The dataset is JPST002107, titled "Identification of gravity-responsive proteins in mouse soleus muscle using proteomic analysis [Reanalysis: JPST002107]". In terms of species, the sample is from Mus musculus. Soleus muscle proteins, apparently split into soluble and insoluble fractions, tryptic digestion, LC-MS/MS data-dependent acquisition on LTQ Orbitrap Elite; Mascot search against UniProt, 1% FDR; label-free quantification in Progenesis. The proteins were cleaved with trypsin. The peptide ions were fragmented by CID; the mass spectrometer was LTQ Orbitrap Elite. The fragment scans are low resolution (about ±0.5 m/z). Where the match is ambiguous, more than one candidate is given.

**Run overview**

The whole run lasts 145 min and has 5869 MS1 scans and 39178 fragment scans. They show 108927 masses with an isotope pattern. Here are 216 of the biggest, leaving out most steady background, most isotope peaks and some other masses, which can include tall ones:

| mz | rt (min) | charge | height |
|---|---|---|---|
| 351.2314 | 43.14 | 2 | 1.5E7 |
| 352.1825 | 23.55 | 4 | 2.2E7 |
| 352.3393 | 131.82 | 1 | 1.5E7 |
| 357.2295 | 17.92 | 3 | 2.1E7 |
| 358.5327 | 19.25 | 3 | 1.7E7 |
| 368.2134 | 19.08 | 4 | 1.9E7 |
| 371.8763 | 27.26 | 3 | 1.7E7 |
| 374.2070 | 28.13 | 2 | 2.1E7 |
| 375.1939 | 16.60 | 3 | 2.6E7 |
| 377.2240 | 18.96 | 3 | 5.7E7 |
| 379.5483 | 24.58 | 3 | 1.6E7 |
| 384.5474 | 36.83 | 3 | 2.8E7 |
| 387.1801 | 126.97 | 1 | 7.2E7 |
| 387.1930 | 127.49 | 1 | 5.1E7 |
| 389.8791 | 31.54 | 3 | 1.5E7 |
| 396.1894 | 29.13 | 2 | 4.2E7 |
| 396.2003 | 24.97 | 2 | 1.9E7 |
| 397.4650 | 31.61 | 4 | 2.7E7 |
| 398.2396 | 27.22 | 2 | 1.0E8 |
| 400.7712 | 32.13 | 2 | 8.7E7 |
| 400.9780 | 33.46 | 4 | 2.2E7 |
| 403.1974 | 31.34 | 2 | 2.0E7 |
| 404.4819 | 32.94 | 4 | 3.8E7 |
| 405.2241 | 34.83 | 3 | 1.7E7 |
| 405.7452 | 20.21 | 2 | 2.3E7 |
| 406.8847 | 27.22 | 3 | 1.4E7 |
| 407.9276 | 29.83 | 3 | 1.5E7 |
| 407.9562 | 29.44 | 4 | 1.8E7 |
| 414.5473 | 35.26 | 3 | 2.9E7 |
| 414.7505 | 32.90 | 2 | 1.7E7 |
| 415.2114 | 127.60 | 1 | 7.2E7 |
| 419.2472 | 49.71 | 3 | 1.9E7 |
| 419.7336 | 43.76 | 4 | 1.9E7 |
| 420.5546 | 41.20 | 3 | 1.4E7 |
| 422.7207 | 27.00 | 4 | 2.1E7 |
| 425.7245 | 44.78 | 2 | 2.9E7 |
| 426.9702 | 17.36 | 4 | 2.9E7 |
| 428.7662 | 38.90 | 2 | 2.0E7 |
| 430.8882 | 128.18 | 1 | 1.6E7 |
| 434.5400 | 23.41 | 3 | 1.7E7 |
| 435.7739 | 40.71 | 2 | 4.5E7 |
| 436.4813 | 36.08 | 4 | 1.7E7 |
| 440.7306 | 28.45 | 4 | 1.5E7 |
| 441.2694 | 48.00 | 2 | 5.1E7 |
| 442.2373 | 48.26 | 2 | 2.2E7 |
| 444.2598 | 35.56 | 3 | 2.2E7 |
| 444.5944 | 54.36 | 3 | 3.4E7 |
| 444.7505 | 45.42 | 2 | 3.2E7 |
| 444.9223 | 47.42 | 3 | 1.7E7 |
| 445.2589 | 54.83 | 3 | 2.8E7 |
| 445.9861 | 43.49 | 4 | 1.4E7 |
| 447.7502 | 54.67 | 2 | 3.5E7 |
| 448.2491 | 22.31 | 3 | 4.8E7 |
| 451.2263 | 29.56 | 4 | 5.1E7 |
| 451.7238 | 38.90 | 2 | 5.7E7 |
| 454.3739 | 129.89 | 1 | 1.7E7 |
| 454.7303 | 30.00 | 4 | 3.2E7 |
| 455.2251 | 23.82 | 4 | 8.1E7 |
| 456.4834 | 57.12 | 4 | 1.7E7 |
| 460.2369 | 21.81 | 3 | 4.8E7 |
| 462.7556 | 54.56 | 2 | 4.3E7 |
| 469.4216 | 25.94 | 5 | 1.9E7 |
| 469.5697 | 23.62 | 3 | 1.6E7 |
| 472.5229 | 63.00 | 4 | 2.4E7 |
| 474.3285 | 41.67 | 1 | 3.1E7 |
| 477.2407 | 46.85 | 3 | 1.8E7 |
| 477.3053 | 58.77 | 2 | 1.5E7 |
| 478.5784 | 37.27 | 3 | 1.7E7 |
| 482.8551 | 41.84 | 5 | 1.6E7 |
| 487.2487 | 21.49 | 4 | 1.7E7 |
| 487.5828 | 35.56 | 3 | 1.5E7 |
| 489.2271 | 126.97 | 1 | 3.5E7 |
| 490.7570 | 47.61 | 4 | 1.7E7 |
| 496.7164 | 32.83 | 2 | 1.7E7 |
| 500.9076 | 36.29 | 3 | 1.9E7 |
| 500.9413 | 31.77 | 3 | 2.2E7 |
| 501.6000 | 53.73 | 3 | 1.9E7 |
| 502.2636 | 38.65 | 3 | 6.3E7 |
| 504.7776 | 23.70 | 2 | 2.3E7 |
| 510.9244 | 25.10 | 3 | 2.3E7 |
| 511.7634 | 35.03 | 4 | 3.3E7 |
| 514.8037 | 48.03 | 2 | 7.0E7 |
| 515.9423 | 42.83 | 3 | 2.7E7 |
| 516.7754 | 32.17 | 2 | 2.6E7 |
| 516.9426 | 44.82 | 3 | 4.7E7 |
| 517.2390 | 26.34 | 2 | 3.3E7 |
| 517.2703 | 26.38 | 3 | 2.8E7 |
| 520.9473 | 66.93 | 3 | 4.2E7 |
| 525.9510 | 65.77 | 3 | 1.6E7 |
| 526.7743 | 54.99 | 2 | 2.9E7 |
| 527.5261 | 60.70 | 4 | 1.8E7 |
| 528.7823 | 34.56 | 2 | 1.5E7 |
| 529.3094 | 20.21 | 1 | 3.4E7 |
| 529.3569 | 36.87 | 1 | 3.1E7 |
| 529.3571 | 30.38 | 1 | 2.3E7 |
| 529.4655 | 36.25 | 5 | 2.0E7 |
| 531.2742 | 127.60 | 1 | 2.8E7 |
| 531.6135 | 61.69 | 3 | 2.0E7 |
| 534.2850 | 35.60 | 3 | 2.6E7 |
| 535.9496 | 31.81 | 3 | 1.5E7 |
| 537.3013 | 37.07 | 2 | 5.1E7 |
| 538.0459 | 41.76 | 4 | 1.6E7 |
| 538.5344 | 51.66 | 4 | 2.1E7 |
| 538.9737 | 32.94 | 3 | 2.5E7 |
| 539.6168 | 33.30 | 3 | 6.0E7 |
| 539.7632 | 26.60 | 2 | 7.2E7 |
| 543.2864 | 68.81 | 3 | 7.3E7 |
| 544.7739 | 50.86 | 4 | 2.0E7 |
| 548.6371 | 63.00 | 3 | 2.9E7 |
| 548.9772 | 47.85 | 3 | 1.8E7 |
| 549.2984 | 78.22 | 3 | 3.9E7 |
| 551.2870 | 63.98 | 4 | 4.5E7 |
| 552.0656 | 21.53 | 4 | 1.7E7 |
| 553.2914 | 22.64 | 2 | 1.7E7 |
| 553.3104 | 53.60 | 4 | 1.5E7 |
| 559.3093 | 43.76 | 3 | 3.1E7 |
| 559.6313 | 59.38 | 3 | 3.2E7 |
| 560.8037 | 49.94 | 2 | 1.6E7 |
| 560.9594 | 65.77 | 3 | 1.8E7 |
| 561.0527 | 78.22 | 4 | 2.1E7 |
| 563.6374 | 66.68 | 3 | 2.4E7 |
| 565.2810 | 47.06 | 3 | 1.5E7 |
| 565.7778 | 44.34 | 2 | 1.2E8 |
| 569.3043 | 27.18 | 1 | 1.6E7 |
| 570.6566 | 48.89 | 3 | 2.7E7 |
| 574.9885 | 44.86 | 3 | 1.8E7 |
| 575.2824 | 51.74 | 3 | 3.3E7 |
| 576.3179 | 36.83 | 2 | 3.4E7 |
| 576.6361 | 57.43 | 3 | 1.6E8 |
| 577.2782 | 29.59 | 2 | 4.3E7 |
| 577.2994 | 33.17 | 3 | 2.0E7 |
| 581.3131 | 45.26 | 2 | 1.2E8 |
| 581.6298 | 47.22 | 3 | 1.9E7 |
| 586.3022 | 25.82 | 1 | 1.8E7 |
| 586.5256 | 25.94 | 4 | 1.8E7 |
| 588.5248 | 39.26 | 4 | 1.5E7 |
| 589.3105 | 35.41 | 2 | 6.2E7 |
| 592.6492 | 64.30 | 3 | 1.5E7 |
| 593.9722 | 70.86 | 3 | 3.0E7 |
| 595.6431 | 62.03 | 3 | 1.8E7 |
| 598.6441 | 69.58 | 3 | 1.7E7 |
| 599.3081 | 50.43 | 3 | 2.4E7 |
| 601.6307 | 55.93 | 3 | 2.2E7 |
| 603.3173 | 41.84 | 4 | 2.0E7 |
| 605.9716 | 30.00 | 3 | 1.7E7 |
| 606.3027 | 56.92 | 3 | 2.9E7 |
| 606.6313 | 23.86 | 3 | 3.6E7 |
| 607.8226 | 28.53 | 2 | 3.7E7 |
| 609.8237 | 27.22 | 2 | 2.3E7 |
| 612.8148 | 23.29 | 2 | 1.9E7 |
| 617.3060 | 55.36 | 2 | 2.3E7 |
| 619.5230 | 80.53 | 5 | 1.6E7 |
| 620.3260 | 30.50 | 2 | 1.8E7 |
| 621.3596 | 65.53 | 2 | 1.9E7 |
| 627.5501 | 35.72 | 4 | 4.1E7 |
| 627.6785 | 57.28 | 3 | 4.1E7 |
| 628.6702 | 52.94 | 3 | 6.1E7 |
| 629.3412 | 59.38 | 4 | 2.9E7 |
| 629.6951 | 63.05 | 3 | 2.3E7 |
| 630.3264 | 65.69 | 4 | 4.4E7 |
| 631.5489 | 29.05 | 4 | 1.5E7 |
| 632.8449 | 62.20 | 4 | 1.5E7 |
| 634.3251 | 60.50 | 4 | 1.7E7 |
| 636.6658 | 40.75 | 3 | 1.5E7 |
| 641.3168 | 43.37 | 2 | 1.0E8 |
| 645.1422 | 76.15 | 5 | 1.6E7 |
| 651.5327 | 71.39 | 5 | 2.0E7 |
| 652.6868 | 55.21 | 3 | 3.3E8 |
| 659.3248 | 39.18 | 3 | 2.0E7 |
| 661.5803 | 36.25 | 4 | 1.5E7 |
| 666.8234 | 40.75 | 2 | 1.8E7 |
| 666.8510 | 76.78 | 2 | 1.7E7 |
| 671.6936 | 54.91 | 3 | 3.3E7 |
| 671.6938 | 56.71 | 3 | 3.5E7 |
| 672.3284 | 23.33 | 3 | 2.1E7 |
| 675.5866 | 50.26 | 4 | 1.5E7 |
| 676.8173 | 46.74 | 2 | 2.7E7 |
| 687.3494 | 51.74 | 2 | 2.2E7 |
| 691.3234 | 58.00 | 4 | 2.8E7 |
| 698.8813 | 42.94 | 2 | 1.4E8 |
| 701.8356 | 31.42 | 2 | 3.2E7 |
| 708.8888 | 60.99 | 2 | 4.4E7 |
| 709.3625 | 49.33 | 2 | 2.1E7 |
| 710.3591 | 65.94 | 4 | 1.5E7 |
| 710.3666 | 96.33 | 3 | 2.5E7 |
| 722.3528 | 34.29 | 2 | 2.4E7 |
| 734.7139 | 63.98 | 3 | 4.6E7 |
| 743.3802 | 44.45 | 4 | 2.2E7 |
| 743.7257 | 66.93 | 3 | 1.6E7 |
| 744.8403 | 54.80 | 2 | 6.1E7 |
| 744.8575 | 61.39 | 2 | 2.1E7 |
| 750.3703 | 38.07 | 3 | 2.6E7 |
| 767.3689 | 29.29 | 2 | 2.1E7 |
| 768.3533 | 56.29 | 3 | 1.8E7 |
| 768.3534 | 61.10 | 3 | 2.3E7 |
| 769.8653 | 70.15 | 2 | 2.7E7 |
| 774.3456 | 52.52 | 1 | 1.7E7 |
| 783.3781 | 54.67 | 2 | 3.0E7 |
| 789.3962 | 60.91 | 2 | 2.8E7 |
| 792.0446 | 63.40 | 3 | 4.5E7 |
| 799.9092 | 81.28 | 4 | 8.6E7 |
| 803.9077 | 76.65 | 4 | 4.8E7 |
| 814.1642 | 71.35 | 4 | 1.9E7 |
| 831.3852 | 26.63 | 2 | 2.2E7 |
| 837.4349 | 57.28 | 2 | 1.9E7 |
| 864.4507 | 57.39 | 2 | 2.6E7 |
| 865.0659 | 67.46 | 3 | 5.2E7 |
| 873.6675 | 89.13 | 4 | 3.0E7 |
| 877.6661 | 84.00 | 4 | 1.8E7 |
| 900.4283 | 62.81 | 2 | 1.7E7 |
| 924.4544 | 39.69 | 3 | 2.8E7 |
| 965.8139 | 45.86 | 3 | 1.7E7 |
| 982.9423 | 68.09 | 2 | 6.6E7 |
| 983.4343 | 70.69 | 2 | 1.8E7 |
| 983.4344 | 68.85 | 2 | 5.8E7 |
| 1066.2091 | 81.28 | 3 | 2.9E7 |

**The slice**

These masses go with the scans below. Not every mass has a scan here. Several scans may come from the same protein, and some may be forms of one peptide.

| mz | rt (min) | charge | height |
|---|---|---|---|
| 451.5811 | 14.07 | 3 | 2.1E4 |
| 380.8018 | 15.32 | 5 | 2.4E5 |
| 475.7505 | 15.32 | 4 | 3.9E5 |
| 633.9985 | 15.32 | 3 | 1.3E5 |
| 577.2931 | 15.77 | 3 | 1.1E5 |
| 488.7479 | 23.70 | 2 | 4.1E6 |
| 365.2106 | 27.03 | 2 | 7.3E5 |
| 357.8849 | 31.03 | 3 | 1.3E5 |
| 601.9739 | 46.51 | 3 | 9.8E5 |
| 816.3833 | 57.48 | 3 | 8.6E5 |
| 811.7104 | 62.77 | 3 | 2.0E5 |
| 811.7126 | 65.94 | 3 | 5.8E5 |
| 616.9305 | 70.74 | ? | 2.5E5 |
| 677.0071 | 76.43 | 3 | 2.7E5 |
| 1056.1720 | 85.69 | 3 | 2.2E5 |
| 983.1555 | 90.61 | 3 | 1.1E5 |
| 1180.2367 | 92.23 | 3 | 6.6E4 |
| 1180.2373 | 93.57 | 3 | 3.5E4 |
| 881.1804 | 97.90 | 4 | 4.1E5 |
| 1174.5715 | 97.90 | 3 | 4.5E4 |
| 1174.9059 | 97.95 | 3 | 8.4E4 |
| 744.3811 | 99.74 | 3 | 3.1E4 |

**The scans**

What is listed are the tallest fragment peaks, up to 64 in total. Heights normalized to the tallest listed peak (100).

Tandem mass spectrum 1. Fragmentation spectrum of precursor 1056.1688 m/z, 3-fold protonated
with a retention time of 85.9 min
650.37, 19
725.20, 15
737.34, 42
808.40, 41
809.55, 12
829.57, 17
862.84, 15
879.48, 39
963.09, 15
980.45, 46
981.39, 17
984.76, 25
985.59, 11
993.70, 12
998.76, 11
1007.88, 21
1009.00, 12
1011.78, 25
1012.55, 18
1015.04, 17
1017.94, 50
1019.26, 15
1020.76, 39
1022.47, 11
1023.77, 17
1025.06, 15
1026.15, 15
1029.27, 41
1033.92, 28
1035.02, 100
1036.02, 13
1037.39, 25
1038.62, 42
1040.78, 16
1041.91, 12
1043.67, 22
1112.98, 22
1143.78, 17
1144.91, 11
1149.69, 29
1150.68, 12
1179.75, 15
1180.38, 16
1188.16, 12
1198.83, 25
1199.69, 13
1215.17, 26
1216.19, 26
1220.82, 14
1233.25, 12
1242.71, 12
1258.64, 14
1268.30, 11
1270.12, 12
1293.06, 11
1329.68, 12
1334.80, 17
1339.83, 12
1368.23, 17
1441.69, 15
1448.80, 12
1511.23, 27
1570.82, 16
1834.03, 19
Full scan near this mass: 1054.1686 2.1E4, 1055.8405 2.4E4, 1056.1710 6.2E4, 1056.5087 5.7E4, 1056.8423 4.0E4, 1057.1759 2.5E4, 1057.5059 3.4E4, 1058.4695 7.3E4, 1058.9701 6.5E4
Interpretation: DIKEKLC[Carbamidomethyl]YVALDFENEM[Oxidation]ATAASSSSLEK as its M+1 isotope (confidence 0.90)
Labelled peaks:
| m/z | ion |
|---|---|
| 650.37 | y6 |
| 737.34 | y7 |
| 808.40 | y8 |
| 879.48 | y9 |
| 980.45 | y10 |
| 1198.83 | y12 |
| 1441.69 | y14 |
| 1570.82 | y15 |
| 1017.94 | y27^3 |
| 1149.69 | b9 |
| 1448.80 | b12 |
| 725.20 | b12^2 |
| 984.76 | b16^2 |
| 1179.75 | b20^2 |
| 1215.17 | b21^2 |
| 1258.64 | b22^2 |
| 809.55 | y8 isotope |
| 981.39 | y10 isotope |
| 1150.68 | b9 isotope |
| 1199.69 | y12 isotope |

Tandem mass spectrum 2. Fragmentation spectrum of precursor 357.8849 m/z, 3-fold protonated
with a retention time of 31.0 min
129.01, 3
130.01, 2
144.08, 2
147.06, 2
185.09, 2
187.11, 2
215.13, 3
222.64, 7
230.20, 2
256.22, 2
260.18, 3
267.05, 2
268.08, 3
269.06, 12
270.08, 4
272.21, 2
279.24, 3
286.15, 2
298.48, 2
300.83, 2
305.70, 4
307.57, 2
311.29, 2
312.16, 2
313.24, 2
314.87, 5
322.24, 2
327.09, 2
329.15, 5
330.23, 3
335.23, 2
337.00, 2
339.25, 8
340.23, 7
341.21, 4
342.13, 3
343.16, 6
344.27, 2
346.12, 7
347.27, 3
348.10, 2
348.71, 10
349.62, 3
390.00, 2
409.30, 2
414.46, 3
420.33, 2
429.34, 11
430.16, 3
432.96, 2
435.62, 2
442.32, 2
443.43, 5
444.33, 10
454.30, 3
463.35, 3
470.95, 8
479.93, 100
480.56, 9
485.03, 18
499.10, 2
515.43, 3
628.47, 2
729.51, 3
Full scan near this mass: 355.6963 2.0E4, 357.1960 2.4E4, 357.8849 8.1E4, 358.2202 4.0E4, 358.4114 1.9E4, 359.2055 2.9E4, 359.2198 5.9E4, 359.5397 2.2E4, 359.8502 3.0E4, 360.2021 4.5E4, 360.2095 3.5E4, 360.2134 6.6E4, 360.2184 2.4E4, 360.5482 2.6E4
Interpretation: ITKVDAPSLK (confidence 0.99)
Labelled peaks:
| m/z | ion |
|---|---|
| 260.18 | y2 |
| 444.33 | y4 |
| 515.43 | y5 |
| 729.51 | y7 |
| 429.34 | y8^2 |
| 479.93 | y9^2 |
| 215.13 | b2 |
| 343.16 | b3 |
| 442.32 | b4 |
| 628.47 | b6 |
| 470.95 | y9-18^2 |

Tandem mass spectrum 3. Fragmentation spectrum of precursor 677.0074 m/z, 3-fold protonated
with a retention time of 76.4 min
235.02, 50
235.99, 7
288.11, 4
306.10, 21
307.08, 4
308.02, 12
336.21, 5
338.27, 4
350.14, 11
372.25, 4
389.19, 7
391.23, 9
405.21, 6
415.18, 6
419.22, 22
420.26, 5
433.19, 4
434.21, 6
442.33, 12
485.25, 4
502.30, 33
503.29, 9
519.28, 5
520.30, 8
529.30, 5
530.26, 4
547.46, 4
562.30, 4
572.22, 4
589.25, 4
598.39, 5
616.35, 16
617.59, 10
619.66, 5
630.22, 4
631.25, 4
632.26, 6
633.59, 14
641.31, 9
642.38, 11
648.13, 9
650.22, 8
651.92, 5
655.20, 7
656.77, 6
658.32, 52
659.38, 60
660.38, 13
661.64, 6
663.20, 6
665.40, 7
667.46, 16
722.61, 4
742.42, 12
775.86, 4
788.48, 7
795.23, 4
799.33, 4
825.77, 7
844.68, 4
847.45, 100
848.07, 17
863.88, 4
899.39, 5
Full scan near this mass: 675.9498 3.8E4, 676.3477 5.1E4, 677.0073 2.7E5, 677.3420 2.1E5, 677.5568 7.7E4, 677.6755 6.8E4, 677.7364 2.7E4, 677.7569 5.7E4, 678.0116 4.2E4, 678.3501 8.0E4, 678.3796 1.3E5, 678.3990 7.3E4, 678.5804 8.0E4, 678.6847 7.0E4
Interpretation: [Carbamidomethyl]-DYPLPDVAHVTMLSASQK (confidence 0.30); or D[Carbamidomethyl]YPLPDVAHVTMLSASQK (confidence 0.05)
The fragments leave the site open.
Labelled peaks (best match):
| m/z | ion |
|---|---|
| 520.30 | y5 |
| 742.42 | y14^2 |
| 847.45 | y16^2 |
| 336.21 | b2 |
| 502.30 | y5-18 |
| 616.35 | y6-17 |
| 308.02 | a2 |
| 405.21 | a3 |
| 633.59 | b11^2 or y6 |
| 503.29 | y5-18 isotope |

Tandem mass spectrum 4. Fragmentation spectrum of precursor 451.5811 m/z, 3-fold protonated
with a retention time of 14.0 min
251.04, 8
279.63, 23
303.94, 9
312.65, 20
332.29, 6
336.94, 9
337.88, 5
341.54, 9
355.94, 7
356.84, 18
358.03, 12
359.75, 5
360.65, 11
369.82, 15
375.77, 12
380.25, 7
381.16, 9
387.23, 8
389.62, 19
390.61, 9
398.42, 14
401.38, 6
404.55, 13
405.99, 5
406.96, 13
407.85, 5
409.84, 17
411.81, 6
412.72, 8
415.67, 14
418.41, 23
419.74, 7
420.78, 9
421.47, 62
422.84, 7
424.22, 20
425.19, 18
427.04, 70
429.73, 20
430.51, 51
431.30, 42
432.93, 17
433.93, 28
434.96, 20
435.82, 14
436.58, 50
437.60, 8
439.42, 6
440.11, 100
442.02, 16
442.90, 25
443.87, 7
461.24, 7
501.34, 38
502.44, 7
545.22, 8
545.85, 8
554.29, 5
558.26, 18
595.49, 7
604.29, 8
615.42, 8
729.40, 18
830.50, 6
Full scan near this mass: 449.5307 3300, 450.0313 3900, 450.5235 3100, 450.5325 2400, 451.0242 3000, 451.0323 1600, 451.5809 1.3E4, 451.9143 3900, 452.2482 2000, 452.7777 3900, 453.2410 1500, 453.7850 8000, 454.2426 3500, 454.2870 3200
Interpretation: [Carbamidomethyl]-KTHVTNNPGTVK (confidence 0.25); or K[Carbamidomethyl]THVTNNPGTVK (confidence 0.25); or KTH[Carbamidomethyl]VTNNPGTVK (confidence 0.20)
The fragments leave the site open.
Labelled peaks (best match):
| m/z | ion |
|---|---|
| 501.34 | y5 |
| 615.42 | y6 |
| 729.40 | y7 |
| 830.50 | y8 |
| 415.67 | y8^2 |
| 424.22 | b3 |
| 312.65 | b5^2 |
| 369.82 | b6^2 |
| 427.04 | b7^2 |
| 554.29 | b10^2 |
| 387.23 | y4-17 |
| 502.44 | y5 isotope |

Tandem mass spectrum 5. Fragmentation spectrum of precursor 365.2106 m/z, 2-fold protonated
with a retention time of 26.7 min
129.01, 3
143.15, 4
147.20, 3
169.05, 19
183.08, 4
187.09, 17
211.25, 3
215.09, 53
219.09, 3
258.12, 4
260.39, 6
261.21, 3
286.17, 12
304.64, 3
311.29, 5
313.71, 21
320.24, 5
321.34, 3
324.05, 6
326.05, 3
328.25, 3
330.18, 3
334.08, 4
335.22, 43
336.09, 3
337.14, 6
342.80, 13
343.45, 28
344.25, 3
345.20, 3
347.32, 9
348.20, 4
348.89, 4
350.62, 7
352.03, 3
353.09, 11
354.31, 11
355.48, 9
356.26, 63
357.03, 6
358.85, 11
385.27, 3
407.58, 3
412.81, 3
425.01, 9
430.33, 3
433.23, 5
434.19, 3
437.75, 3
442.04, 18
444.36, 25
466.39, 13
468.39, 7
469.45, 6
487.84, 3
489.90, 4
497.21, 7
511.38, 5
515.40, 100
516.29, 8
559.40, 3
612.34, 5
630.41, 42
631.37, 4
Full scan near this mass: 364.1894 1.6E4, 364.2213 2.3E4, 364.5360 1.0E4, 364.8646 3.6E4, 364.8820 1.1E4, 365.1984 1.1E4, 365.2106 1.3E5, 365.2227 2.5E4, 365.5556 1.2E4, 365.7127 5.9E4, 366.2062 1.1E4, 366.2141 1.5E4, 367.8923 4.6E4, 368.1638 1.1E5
Against scan 2, this peptide measures about 342.23 Da lighter. Shared peaks include that scan's y2, y4 and y5. Shifted by that mass: scan 2's b6 to 286.17 (b3 here).
Interpretation: VDAPSLK (confidence 0.98)
Labelled peaks:
| m/z | ion |
|---|---|
| 147.20 | y1 |
| 260.39 | y2 |
| 347.32 | y3 |
| 444.36 | y4 |
| 515.40 | y5 |
| 630.41 | y6 |
| 215.09 | b2 |
| 286.17 | b3 |
| 187.09 | a2 |
| 356.26 | precursor-18^2 |
| 516.29 | y5 isotope |
| 631.37 | y6 isotope |

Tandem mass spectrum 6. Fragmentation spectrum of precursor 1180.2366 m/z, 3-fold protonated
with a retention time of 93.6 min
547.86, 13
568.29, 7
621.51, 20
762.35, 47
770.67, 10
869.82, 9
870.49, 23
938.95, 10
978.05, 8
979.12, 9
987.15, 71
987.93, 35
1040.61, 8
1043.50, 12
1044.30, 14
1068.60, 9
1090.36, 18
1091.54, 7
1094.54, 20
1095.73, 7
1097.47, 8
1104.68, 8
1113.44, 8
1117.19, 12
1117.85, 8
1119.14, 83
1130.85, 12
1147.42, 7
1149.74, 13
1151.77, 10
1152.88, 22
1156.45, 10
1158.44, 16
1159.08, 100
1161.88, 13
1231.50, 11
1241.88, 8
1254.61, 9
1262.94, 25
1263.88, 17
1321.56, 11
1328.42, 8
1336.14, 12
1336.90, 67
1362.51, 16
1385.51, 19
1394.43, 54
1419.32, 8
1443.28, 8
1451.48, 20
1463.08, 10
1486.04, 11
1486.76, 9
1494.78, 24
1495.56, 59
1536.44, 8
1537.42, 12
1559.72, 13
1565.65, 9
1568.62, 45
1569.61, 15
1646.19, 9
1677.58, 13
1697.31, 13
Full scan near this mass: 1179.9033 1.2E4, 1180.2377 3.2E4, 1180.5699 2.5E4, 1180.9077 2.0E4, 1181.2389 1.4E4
Interpretation: ALSMFSDDFGSFM[Oxidation]LPHSEPLAFPARPGGQGNIK as its M+1 isotope (confidence 0.85)
Labelled peaks:
| m/z | ion |
|---|---|
| 1094.54 | y11 |
| 547.86 | y11^2 |
| 1241.88 | y12 |
| 621.51 | y12^2 |
| 762.35 | y15^2 |
| 869.82 | y17^2 |
| 938.95 | y18^2 |
| 987.15 | y19^2 |
| 1117.19 | y21^2 |
| 1262.94 | y24^2 |
| 1336.14 | y25^2 |
| 1451.48 | y27^2 |
| 1494.78 | y28^2 |
| 1568.62 | y29^2 |
| 1677.58 | y31^2 |
| 1156.45 | y32^3 |
| 1158.44 | b11 |
| 1565.65 | b14 |
| 1113.44 | b20^2 |
| 978.05 | y19-18^2 |
| 1104.68 | b20-18^2 |
| 1043.50 | y20^2 or a10 |
| 1095.73 | y11 isotope |

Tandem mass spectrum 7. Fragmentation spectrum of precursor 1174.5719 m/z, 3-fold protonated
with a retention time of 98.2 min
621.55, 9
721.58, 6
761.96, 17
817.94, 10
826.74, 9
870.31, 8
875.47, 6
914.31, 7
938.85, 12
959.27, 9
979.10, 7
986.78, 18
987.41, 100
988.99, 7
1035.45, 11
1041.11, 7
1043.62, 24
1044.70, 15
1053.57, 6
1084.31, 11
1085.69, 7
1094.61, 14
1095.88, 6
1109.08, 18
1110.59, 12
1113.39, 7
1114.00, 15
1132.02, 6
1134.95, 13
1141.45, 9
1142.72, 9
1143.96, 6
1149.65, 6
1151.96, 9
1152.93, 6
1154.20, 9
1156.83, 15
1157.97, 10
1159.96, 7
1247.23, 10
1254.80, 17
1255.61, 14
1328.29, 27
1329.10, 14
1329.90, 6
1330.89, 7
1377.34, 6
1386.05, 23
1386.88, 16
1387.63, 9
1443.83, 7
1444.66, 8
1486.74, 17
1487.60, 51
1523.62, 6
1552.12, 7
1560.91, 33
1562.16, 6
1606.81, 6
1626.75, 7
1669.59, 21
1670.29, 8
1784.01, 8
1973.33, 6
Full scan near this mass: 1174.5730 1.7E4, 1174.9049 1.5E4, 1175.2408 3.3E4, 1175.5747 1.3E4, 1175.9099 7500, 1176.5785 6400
Interpretation: ALSMFSDDFGSFMLPHSEPLAFPARPGGQGNIK (confidence 0.90)
Labelled peaks:
| m/z | ion |
|---|---|
| 1094.61 | y11 |
| 621.55 | y12^2 |
| 761.96 | y15^2 |
| 826.74 | y16^2 |
| 870.31 | y17^2 |
| 938.85 | y18^2 |
| 987.41 | y19^2 |
| 1043.62 | y20^2 |
| 1109.08 | y21^2 |
| 1254.80 | y24^2 |
| 1328.29 | y25^2 |
| 1386.05 | y26^2 |
| 1486.74 | y28^2 |
| 1084.31 | y30^3 |
| 1669.59 | y31^2 |
| 1113.39 | y31^3 |
| 1784.01 | b16 |
| 1053.57 | b10-18 |
| 1132.02 | b21-18^2 |
| 1444.66 | b27-18^2 |
| 1141.45 | b21^2 or b11-17 |

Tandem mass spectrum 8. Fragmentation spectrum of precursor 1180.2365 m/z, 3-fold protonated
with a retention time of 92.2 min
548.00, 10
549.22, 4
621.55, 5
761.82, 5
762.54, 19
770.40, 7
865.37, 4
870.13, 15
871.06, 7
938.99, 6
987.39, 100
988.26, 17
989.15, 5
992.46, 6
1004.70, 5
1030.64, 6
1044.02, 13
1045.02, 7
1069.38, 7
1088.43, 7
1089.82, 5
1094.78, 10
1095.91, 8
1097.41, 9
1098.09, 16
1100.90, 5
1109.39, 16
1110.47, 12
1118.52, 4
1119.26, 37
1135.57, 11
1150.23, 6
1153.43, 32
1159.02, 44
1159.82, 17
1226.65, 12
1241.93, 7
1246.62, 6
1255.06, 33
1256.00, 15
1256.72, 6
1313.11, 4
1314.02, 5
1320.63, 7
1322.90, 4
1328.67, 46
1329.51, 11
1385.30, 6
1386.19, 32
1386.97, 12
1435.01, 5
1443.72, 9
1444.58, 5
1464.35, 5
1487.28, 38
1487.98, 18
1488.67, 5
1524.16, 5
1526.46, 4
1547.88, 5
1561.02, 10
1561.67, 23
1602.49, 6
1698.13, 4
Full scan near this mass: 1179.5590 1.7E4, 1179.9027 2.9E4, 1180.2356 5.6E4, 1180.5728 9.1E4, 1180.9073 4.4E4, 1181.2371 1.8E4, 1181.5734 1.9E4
Interpretation: ALSM[Oxidation]FSDDFGSFMLPHSEPLAFPARPGGQGN[Deamidated]IK (confidence 0.30); or ALSM[Oxidation]FSDDFGSFMLPHSEPLAFPARPGGQ[Deamidated]GNIK (confidence 0.10)
The fragments leave the site open.
Labelled peaks (best match):
| m/z | ion |
|---|---|
| 762.54 | y15^2 |
| 938.99 | y18^2 |
| 987.39 | y19^2 |
| 1044.02 | y20^2 |
| 1109.39 | y21^2 |
| 1226.65 | y23^2 |
| 1255.06 | y24^2 |
| 1328.67 | y25^2 |
| 1386.19 | y26^2 |
| 1443.72 | y27^2 |
| 1487.28 | y28^2 |
| 1561.02 | y29^2 |
| 1119.26 | y31^3 |
| 865.37 | b8-18 |
| 1069.38 | b10-18 |

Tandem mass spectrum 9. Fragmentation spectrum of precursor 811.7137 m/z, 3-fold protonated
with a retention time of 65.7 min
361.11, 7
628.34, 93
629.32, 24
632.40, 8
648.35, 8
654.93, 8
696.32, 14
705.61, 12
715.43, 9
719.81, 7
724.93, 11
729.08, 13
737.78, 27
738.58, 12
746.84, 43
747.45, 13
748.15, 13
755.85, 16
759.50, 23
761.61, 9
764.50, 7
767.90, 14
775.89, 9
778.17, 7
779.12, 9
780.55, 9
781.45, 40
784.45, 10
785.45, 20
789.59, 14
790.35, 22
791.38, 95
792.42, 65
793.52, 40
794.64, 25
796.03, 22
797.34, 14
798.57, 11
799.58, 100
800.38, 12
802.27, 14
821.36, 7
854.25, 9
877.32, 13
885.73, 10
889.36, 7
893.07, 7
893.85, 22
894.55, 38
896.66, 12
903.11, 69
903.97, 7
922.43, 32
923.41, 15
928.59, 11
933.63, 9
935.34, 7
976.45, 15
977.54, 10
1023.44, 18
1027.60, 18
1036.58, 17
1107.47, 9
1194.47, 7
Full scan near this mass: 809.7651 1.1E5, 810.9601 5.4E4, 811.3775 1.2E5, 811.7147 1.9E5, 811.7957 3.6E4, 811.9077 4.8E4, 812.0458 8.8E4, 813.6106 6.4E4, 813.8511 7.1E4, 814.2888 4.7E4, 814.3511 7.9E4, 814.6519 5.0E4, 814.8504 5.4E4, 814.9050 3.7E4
Interpretation: [Carbamyl]-KDLYANNVM[Oxidation]SGGTTMYPGIADR (confidence 0.20); or K[Carbamyl]DLYANNVM[Oxidation]SGGTTMYPGIADR (confidence 0.10)
The fragments leave the site open.
Labelled peaks (best match):
| m/z | ion |
|---|---|
| 361.11 | y3 |
| 628.34 | y6 |
| 791.38 | y7 |
| 922.43 | y8 |
| 1023.44 | y9 |
| 903.11 | b16^2 |
| 1107.47 | y10-17 |
| 747.45 | b14-18^2 |
| 894.55 | b16-18^2 |
| 748.15 | b6 or b14-17^2 |
| 629.32 | y6 isotope |
| 923.41 | y8 isotope |

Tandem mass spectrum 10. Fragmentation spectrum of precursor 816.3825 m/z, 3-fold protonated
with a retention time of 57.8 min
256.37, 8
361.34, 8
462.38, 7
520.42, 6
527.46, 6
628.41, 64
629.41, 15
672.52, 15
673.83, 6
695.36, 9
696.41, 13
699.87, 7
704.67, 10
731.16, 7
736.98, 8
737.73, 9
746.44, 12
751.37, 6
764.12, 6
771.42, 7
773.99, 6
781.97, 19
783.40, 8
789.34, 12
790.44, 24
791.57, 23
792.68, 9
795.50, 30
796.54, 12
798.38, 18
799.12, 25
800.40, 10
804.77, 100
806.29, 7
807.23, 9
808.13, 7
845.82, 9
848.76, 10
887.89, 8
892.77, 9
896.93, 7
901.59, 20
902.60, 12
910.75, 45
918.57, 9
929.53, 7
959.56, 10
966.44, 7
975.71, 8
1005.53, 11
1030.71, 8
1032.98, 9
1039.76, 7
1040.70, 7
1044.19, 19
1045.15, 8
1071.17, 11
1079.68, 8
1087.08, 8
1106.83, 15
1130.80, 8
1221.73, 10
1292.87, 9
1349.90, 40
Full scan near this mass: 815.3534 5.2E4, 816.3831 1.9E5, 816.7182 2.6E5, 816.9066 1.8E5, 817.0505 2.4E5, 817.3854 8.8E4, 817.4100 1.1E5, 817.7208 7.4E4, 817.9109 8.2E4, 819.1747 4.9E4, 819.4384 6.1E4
Interpretation: K[Carbamidomethyl]DLYANNVMSGGTTM[Oxidation]YPGIADR (confidence 0.15); or [Carbamidomethyl]-KDLYANNVMSGGTTM[Oxidation]YPGIADR (confidence 0.15)
The fragments leave the site open.
Labelled peaks (best match):
| m/z | ion |
|---|---|
| 361.34 | y3 |
| 628.41 | y6 |
| 1039.76 | y9 |
| 520.42 | y9^2 |
| 736.98 | y14^2 |
| 975.71 | b8 |
| 1106.83 | b9 |
| 910.75 | b16^2 |
| 1044.19 | b19^2 |
| 1079.68 | b20^2 |
| 746.44 | b14-18^2 |
| 901.59 | b16-18^2 |
| 629.41 | y6 isotope |

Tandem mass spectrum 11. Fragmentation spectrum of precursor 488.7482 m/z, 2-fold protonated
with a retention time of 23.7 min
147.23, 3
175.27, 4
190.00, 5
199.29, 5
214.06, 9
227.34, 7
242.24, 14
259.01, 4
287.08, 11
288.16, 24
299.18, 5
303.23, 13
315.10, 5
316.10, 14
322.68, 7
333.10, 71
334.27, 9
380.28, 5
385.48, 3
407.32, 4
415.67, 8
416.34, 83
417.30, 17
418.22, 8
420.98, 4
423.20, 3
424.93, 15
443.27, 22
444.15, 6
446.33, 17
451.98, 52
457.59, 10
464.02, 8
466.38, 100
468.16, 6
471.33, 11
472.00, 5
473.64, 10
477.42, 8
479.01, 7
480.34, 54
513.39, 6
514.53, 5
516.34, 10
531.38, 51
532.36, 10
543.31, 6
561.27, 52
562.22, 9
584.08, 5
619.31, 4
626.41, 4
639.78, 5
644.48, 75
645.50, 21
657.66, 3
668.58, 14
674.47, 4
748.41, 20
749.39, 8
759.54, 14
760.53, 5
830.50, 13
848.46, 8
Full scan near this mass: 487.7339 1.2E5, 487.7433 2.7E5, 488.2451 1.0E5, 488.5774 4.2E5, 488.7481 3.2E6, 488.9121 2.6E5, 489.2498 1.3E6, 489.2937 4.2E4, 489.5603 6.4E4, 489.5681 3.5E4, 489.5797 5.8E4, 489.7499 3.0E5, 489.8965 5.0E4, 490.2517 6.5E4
Interpretation: [Carbamidomethyl]-C[Carbamidomethyl]DIDIRK (confidence 0.90)
Labelled peaks:
| m/z | ion |
|---|---|
| 147.23 | y1 |
| 303.23 | y2 |
| 416.34 | y3 |
| 531.38 | y4 |
| 644.48 | y5 |
| 759.54 | y6 |
| 380.28 | y6^2 |
| 333.10 | b2 |
| 446.33 | b3 |
| 561.27 | b4 |
| 674.47 | b5 |
| 830.50 | b6 |
| 513.39 | y4-18 |
| 626.41 | y5-18 |
| 315.10 | b2-18 |
| 316.10 | b2-17 |
| 543.31 | b4-18 |
| 417.30 | y3 isotope |
| 532.36 | y4 isotope |
| 562.22 | b4 isotope |
| 645.50 | y5 isotope |
| 760.53 | y6 isotope |

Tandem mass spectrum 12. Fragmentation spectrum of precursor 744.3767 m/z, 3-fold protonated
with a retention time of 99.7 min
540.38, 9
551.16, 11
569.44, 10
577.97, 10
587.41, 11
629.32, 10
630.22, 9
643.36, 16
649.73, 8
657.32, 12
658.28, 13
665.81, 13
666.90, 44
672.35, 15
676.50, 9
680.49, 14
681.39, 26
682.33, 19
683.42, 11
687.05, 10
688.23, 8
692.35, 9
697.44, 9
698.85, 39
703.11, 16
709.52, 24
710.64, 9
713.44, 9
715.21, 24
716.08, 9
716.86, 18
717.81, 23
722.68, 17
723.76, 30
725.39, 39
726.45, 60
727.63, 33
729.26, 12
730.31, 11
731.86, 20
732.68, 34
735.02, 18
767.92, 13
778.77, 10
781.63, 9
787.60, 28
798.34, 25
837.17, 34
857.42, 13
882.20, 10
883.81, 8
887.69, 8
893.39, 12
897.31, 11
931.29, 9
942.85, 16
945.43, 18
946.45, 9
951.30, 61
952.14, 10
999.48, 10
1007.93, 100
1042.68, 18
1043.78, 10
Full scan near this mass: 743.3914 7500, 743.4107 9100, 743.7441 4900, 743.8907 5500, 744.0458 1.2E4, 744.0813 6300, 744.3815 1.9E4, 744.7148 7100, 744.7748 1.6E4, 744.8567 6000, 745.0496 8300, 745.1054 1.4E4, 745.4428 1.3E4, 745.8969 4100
Interpretation: SEIDLVQIKQMFTQMYQK as its M+1 isotope (confidence 0.60); or SEIDLVQ[Deamidated]IKQMFTQMYQK (confidence 0.15); or SEIDLVQIKQ[Deamidated]MFTQMYQK (confidence 0.10)
Labelled peaks (best match):
| m/z | ion |
|---|---|
| 697.44 | y5 |
| 798.34 | y6 |
| 945.43 | y7 |
| 666.90 | y10^2 |
| 723.76 | y11^2 |
| 787.60 | y12^2 |
| 837.17 | y13^2 |
| 951.30 | y15^2 |
| 1007.93 | y16^2 |
| 657.32 | b6 |
| 577.97 | b10^2 |
| 643.36 | b11^2 |
| 716.86 | b12^2 |
| 1042.68 | b17^2 |
| 946.45 | y7 isotope |

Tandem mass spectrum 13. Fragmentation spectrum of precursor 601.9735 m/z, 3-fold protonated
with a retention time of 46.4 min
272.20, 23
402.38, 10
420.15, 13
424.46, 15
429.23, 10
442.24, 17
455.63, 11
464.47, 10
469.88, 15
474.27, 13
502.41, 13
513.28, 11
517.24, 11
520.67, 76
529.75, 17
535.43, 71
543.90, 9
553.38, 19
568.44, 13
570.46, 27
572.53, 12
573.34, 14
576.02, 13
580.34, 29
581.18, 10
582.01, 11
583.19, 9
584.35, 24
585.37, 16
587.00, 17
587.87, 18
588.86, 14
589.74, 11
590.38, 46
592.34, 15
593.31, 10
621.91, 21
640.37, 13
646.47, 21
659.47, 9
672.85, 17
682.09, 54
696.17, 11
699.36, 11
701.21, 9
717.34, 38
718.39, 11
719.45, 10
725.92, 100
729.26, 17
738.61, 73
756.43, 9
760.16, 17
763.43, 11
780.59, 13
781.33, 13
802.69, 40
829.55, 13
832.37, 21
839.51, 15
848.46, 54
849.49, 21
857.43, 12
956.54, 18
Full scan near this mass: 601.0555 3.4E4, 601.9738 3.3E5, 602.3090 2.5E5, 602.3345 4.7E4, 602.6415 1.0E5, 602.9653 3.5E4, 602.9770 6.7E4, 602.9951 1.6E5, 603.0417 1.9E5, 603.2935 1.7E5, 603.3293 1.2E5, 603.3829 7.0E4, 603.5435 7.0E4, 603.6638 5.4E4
Interpretation: AEKLAADGTVMNTFAHK (confidence 0.99)
Labelled peaks:
| m/z | ion |
|---|---|
| 502.41 | y4 |
| 717.34 | y6 |
| 848.46 | y7 |
| 474.27 | y8^2 |
| 646.47 | y12^2 |
| 682.09 | y13^2 |
| 738.61 | y14^2 |
| 802.69 | y15^2 |
| 442.24 | b4 |
| 513.28 | b5 |
| 584.35 | b6 |
| 699.36 | b7 |
| 756.43 | b8 |
| 857.43 | b9 |
| 429.23 | b9^2 |
| 956.54 | b10 |
| 829.55 | b16^2 |
| 535.43 | y15^3 or b11-18^2 |
| 553.38 | y10^2 or b16^3 |
| 718.39 | y6 isotope |
| 849.49 | y7 isotope |

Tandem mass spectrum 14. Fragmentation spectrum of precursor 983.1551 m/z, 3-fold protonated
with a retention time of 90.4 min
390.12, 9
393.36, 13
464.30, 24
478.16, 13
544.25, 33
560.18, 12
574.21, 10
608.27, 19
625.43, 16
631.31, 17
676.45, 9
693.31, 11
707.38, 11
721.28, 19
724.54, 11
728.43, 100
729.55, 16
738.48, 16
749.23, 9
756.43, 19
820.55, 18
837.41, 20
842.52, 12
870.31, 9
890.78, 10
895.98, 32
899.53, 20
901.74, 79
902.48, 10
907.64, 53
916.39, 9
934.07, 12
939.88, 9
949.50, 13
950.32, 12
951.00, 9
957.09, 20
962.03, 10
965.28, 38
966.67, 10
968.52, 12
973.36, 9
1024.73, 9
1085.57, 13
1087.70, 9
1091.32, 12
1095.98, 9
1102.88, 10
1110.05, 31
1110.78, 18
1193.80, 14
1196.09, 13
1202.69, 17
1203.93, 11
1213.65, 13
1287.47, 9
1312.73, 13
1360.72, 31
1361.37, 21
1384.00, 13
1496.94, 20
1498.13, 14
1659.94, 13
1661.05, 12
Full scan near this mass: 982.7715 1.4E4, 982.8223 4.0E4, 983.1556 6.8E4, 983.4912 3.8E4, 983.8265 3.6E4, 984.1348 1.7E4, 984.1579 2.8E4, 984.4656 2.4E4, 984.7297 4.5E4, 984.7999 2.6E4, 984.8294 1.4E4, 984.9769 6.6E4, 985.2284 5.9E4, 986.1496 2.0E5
Interpretation: LIPDTPYSVNIVALYSDGEGNPSPSQGR as its M+1 isotope (confidence 0.90)
Labelled peaks:
| m/z | ion |
|---|---|
| 544.25 | y5 |
| 631.31 | y6 |
| 728.43 | y7 |
| 842.52 | y8 |
| 899.53 | y9 |
| 1085.57 | y11 |
| 1287.47 | y13 |
| 1360.72 | y26^2 |
| 1213.65 | b11 |
| 1312.73 | b12 |
| 1496.94 | b14 |
| 749.23 | b14^2 |
| 1659.94 | b15 |
| 1024.73 | b19^2 |
| 1110.05 | b21^2 |
| 968.52 | b9-18 |
| 951.00 | b18-18^2 |
| 729.55 | y7 isotope |
| 1498.13 | b14 isotope |
| 1661.05 | b15 isotope |

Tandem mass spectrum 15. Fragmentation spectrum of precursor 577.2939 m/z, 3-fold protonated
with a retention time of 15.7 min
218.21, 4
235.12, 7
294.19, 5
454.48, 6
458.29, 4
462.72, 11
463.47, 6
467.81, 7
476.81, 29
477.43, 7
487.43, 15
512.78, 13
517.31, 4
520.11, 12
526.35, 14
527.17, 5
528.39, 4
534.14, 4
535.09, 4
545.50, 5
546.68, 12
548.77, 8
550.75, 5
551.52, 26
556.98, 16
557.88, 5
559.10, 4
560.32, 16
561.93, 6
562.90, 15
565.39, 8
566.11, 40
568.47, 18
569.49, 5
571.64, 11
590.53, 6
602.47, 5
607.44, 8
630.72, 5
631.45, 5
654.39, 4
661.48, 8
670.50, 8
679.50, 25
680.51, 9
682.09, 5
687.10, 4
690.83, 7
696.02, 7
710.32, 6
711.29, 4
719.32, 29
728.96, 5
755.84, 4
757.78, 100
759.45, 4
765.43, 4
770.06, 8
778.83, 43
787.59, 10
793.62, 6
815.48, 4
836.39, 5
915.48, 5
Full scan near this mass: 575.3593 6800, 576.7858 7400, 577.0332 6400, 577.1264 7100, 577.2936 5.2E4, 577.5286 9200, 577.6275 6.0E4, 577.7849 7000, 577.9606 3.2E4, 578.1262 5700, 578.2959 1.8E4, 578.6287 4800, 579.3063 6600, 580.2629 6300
Interpretation: RHPHTE[Carbamidomethyl]HVQQTFR (confidence 0.40); or RHPH[Carbamidomethyl]TEHVQQTFR (confidence 0.30)
The fragments leave the site open.
Labelled peaks (best match):
| m/z | ion |
|---|---|
| 679.50 | y5 |
| 670.50 | y10^2 |
| 719.32 | y11^2 |
| 787.59 | y12^2 |
| 815.48 | b6 |
| 476.81 | b7^2 |
| 526.35 | b8^2 |
| 590.53 | b9^2 |
| 551.52 | y4 or y8^2 |
| 661.48 | y5-18 or y10-18^2 |
| 778.83 | b12^2 or y6 |
| 571.64 | precursor-18^3 |
| 680.51 | y5 isotope |

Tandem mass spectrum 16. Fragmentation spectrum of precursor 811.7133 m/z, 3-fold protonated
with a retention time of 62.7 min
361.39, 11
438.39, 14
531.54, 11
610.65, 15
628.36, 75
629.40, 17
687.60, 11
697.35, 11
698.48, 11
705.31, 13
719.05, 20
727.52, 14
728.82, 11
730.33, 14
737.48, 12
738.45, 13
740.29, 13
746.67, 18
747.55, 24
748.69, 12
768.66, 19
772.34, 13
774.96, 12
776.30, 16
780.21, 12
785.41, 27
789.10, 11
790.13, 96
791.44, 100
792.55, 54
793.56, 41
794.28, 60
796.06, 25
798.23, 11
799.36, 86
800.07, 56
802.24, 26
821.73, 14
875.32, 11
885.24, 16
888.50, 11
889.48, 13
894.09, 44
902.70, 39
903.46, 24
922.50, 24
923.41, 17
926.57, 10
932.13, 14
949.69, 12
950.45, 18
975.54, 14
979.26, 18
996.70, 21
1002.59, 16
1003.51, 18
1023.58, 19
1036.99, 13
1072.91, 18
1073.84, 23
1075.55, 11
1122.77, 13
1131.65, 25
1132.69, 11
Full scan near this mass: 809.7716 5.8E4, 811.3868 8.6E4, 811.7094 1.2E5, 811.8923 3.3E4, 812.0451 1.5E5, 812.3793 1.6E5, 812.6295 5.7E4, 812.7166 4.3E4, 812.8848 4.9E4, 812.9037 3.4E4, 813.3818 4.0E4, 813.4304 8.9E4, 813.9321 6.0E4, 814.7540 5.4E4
Interpretation: [Carbamyl]-KDLYANNVM[Oxidation]SGGTTMYPGIADR (confidence 0.20); or K[Carbamyl]DLYANNVM[Oxidation]SGGTTMYPGIADR (confidence 0.10)
The fragments leave the site open.
Labelled peaks (best match):
| m/z | ion |
|---|---|
| 361.39 | y3 |
| 628.36 | y6 |
| 791.44 | y7 |
| 922.50 | y8 |
| 1023.58 | y9 |
| 1131.65 | y21^2 |
| 1036.99 | b19^2 |
| 730.33 | b6-18 |
| 629.40 | y6 isotope |
| 792.55 | y7 isotope |
| 923.41 | y8 isotope |

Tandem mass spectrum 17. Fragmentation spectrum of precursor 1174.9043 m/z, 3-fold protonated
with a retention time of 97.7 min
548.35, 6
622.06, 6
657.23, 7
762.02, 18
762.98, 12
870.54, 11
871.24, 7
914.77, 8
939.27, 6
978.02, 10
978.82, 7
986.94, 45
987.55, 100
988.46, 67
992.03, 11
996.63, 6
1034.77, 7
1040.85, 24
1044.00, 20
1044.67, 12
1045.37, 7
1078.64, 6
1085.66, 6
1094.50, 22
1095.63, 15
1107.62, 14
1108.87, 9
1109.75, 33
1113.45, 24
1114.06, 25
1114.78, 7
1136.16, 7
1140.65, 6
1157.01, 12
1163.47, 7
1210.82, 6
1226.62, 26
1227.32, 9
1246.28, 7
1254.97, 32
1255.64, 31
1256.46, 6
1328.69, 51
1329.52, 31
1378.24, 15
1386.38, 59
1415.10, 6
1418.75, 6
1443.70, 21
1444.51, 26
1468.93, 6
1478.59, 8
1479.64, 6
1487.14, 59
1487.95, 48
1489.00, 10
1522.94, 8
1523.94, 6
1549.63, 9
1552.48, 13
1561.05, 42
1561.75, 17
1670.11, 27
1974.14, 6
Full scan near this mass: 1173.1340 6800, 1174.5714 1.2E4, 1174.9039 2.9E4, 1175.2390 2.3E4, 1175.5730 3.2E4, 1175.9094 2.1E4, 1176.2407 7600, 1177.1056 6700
Relative to scan 7, the neutral mass is about 1.00 Da heavier. Recurring here: scan 7's y17^2, y18^2, y19^2, y20^2, y24^2, y25^2, y26^2 and y28^2.
Interpretation: ALSMFSDDFGSFMLPHSEPLAFPARPGGQGN[Deamidated]IK (confidence 0.60); or ALSMFSDDFGSFMLPHSEPLAFPARPGGQ[Deamidated]GNIK (confidence 0.25)
The fragments leave the site open.
Labelled peaks (best match):
| m/z | ion |
|---|---|
| 548.35 | y11^2 |
| 622.06 | y12^2 |
| 870.54 | y17^2 |
| 939.27 | y18^2 |
| 1974.14 | y19 |
| 987.55 | y19^2 |
| 1044.00 | y20^2 |
| 1109.75 | y21^2 |
| 1226.62 | y23^2 |
| 1254.97 | y24^2 |
| 1328.69 | y25^2 |
| 1386.38 | y26^2 |
| 1443.70 | y27^2 |
| 1487.14 | y28^2 |
| 1561.05 | y29^2 |
| 1670.11 | y31^2 |
| 1549.63 | b14 |
| 1246.28 | y24-18^2 |
| 1418.75 | b13-18 |
| 1478.59 | y28-18^2 or y28-17^2 |

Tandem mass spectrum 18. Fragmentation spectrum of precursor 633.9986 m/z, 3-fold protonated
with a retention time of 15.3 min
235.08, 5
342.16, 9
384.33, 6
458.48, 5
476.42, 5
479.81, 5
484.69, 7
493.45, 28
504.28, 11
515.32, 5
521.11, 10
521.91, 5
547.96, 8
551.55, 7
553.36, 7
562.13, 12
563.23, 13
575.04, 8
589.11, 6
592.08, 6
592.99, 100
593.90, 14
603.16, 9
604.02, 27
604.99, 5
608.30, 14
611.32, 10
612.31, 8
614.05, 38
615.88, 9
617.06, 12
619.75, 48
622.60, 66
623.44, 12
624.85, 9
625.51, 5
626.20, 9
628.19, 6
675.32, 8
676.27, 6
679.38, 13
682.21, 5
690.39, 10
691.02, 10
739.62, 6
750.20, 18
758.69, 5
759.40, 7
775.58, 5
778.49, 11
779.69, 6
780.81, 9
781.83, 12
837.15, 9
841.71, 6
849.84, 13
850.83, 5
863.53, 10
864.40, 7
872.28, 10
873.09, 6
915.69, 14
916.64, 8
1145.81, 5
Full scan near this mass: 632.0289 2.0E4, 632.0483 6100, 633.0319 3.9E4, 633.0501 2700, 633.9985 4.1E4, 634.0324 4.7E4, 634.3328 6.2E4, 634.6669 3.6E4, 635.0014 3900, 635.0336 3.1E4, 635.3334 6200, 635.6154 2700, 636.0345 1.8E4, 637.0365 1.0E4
Interpretation: ARRHPHTEHVQQTFR (confidence 0.99)
Labelled peaks:
| m/z | ion |
|---|---|
| 679.38 | y5 |
| 778.49 | y6 |
| 458.48 | y7^2 |
| 690.39 | y11^2 |
| 837.15 | y13^2 |
| 384.33 | b3 |
| 562.13 | b9^2 |
| 611.32 | b10^2 |
| 675.32 | b11^2 |
| 739.62 | b12^2 |
| 863.53 | b14^2 |
| 504.28 | b4-17 |
| 493.45 | b8^2 or b12^3 |
| 628.19 | precursor-18^3 |

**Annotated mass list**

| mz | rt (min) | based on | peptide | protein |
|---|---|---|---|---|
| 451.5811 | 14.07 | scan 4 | [Carbamidomethyl]-KTHVTNNPGTVK (only a guess) | Pdlim5, if the peptide is right |
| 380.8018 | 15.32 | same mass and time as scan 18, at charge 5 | ARRHPHTEHVQQTFR | Hspb7 |
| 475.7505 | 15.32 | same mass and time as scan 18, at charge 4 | ARRHPHTEHVQQTFR | Hspb7 |
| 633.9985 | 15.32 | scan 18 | ARRHPHTEHVQQTFR | Hspb7 |
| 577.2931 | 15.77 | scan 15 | RHPHTE[Carbamidomethyl]HVQQTFR (only a guess) | Hspb7, if the peptide is right |
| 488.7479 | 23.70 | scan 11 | [Carbamidomethyl]-C[Carbamidomethyl]DIDIRK | Acta1 (or a close relative) |
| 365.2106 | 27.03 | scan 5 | VDAPSLK | Dcn |
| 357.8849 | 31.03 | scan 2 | ITKVDAPSLK | Dcn |
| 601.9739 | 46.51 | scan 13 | AEKLAADGTVMNTFAHK | Hspb7 |
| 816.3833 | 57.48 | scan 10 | K[Carbamidomethyl]DLYANNVMSGGTTM[Oxidation]YPGIADR (only a guess) | Acta1, if the peptide is right |
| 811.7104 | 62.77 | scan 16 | [Carbamyl]-KDLYANNVM[Oxidation]SGGTTMYPGIADR (only a guess) | Acta1, if the peptide is right |
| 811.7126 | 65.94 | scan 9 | [Carbamyl]-KDLYANNVM[Oxidation]SGGTTMYPGIADR (only a guess) | Acta1, if the peptide is right |
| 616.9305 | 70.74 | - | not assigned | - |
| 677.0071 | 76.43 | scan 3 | [Carbamidomethyl]-DYPLPDVAHVTMLSASQK (only a guess) | Cox4i1, if the peptide is right |
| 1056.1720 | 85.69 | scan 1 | DIKEKLC[Carbamidomethyl]YVALDFENEM[Oxidation]ATAASSSSLEK as its M+1 isotope | Acta1 (or a close relative) |
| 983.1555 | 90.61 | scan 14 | LIPDTPYSVNIVALYSDGEGNPSPSQGR as its M+1 isotope | Col12a1 |
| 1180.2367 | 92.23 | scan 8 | ALSM[Oxidation]FSDDFGSFMLPHSEPLAFPARPGGQGN[Deamidated]IK (only a guess) | Hspb7, if the peptide is right |
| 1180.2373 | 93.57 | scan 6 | ALSMFSDDFGSFM[Oxidation]LPHSEPLAFPARPGGQGNIK as its M+1 isotope | Hspb7 |
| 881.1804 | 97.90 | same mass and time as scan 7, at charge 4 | ALSMFSDDFGSFMLPHSEPLAFPARPGGQGNIK | Hspb7 |
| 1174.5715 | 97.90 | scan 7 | ALSMFSDDFGSFMLPHSEPLAFPARPGGQGNIK | Hspb7 |
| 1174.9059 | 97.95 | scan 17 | ALSMFSDDFGSFMLPHSEPLAFPARPGGQGN[Deamidated]IK (site uncertain) | Hspb7 |
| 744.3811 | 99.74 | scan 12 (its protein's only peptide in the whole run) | SEIDLVQIKQMFTQMYQK as its M+1 isotope (modification uncertain) | Anxa7 (rests on one peptide) |

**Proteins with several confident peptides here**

- Scans 1 and 11: 2 peptides of Actin, alpha skeletal muscle (Acta1, P68134). These scans cover residues 213-240 and 287-293 of its 377 residues. Each could also come from a close relative. Scans 9, 10 and 16 may belong here too.
- Scans 2 and 5: 2 peptides of Decorin (Dcn, P28654). These scans cover residues 228-237 of its 354 residues.
- Scans 6, 7, 13, 17 and 18: 3 peptides of Heat shock protein beta-7 (Hspb7, P35385). These scans cover residues 43-75, 108-124 and 150-164 of its 169 residues. Scans 8 and 15 may belong here too.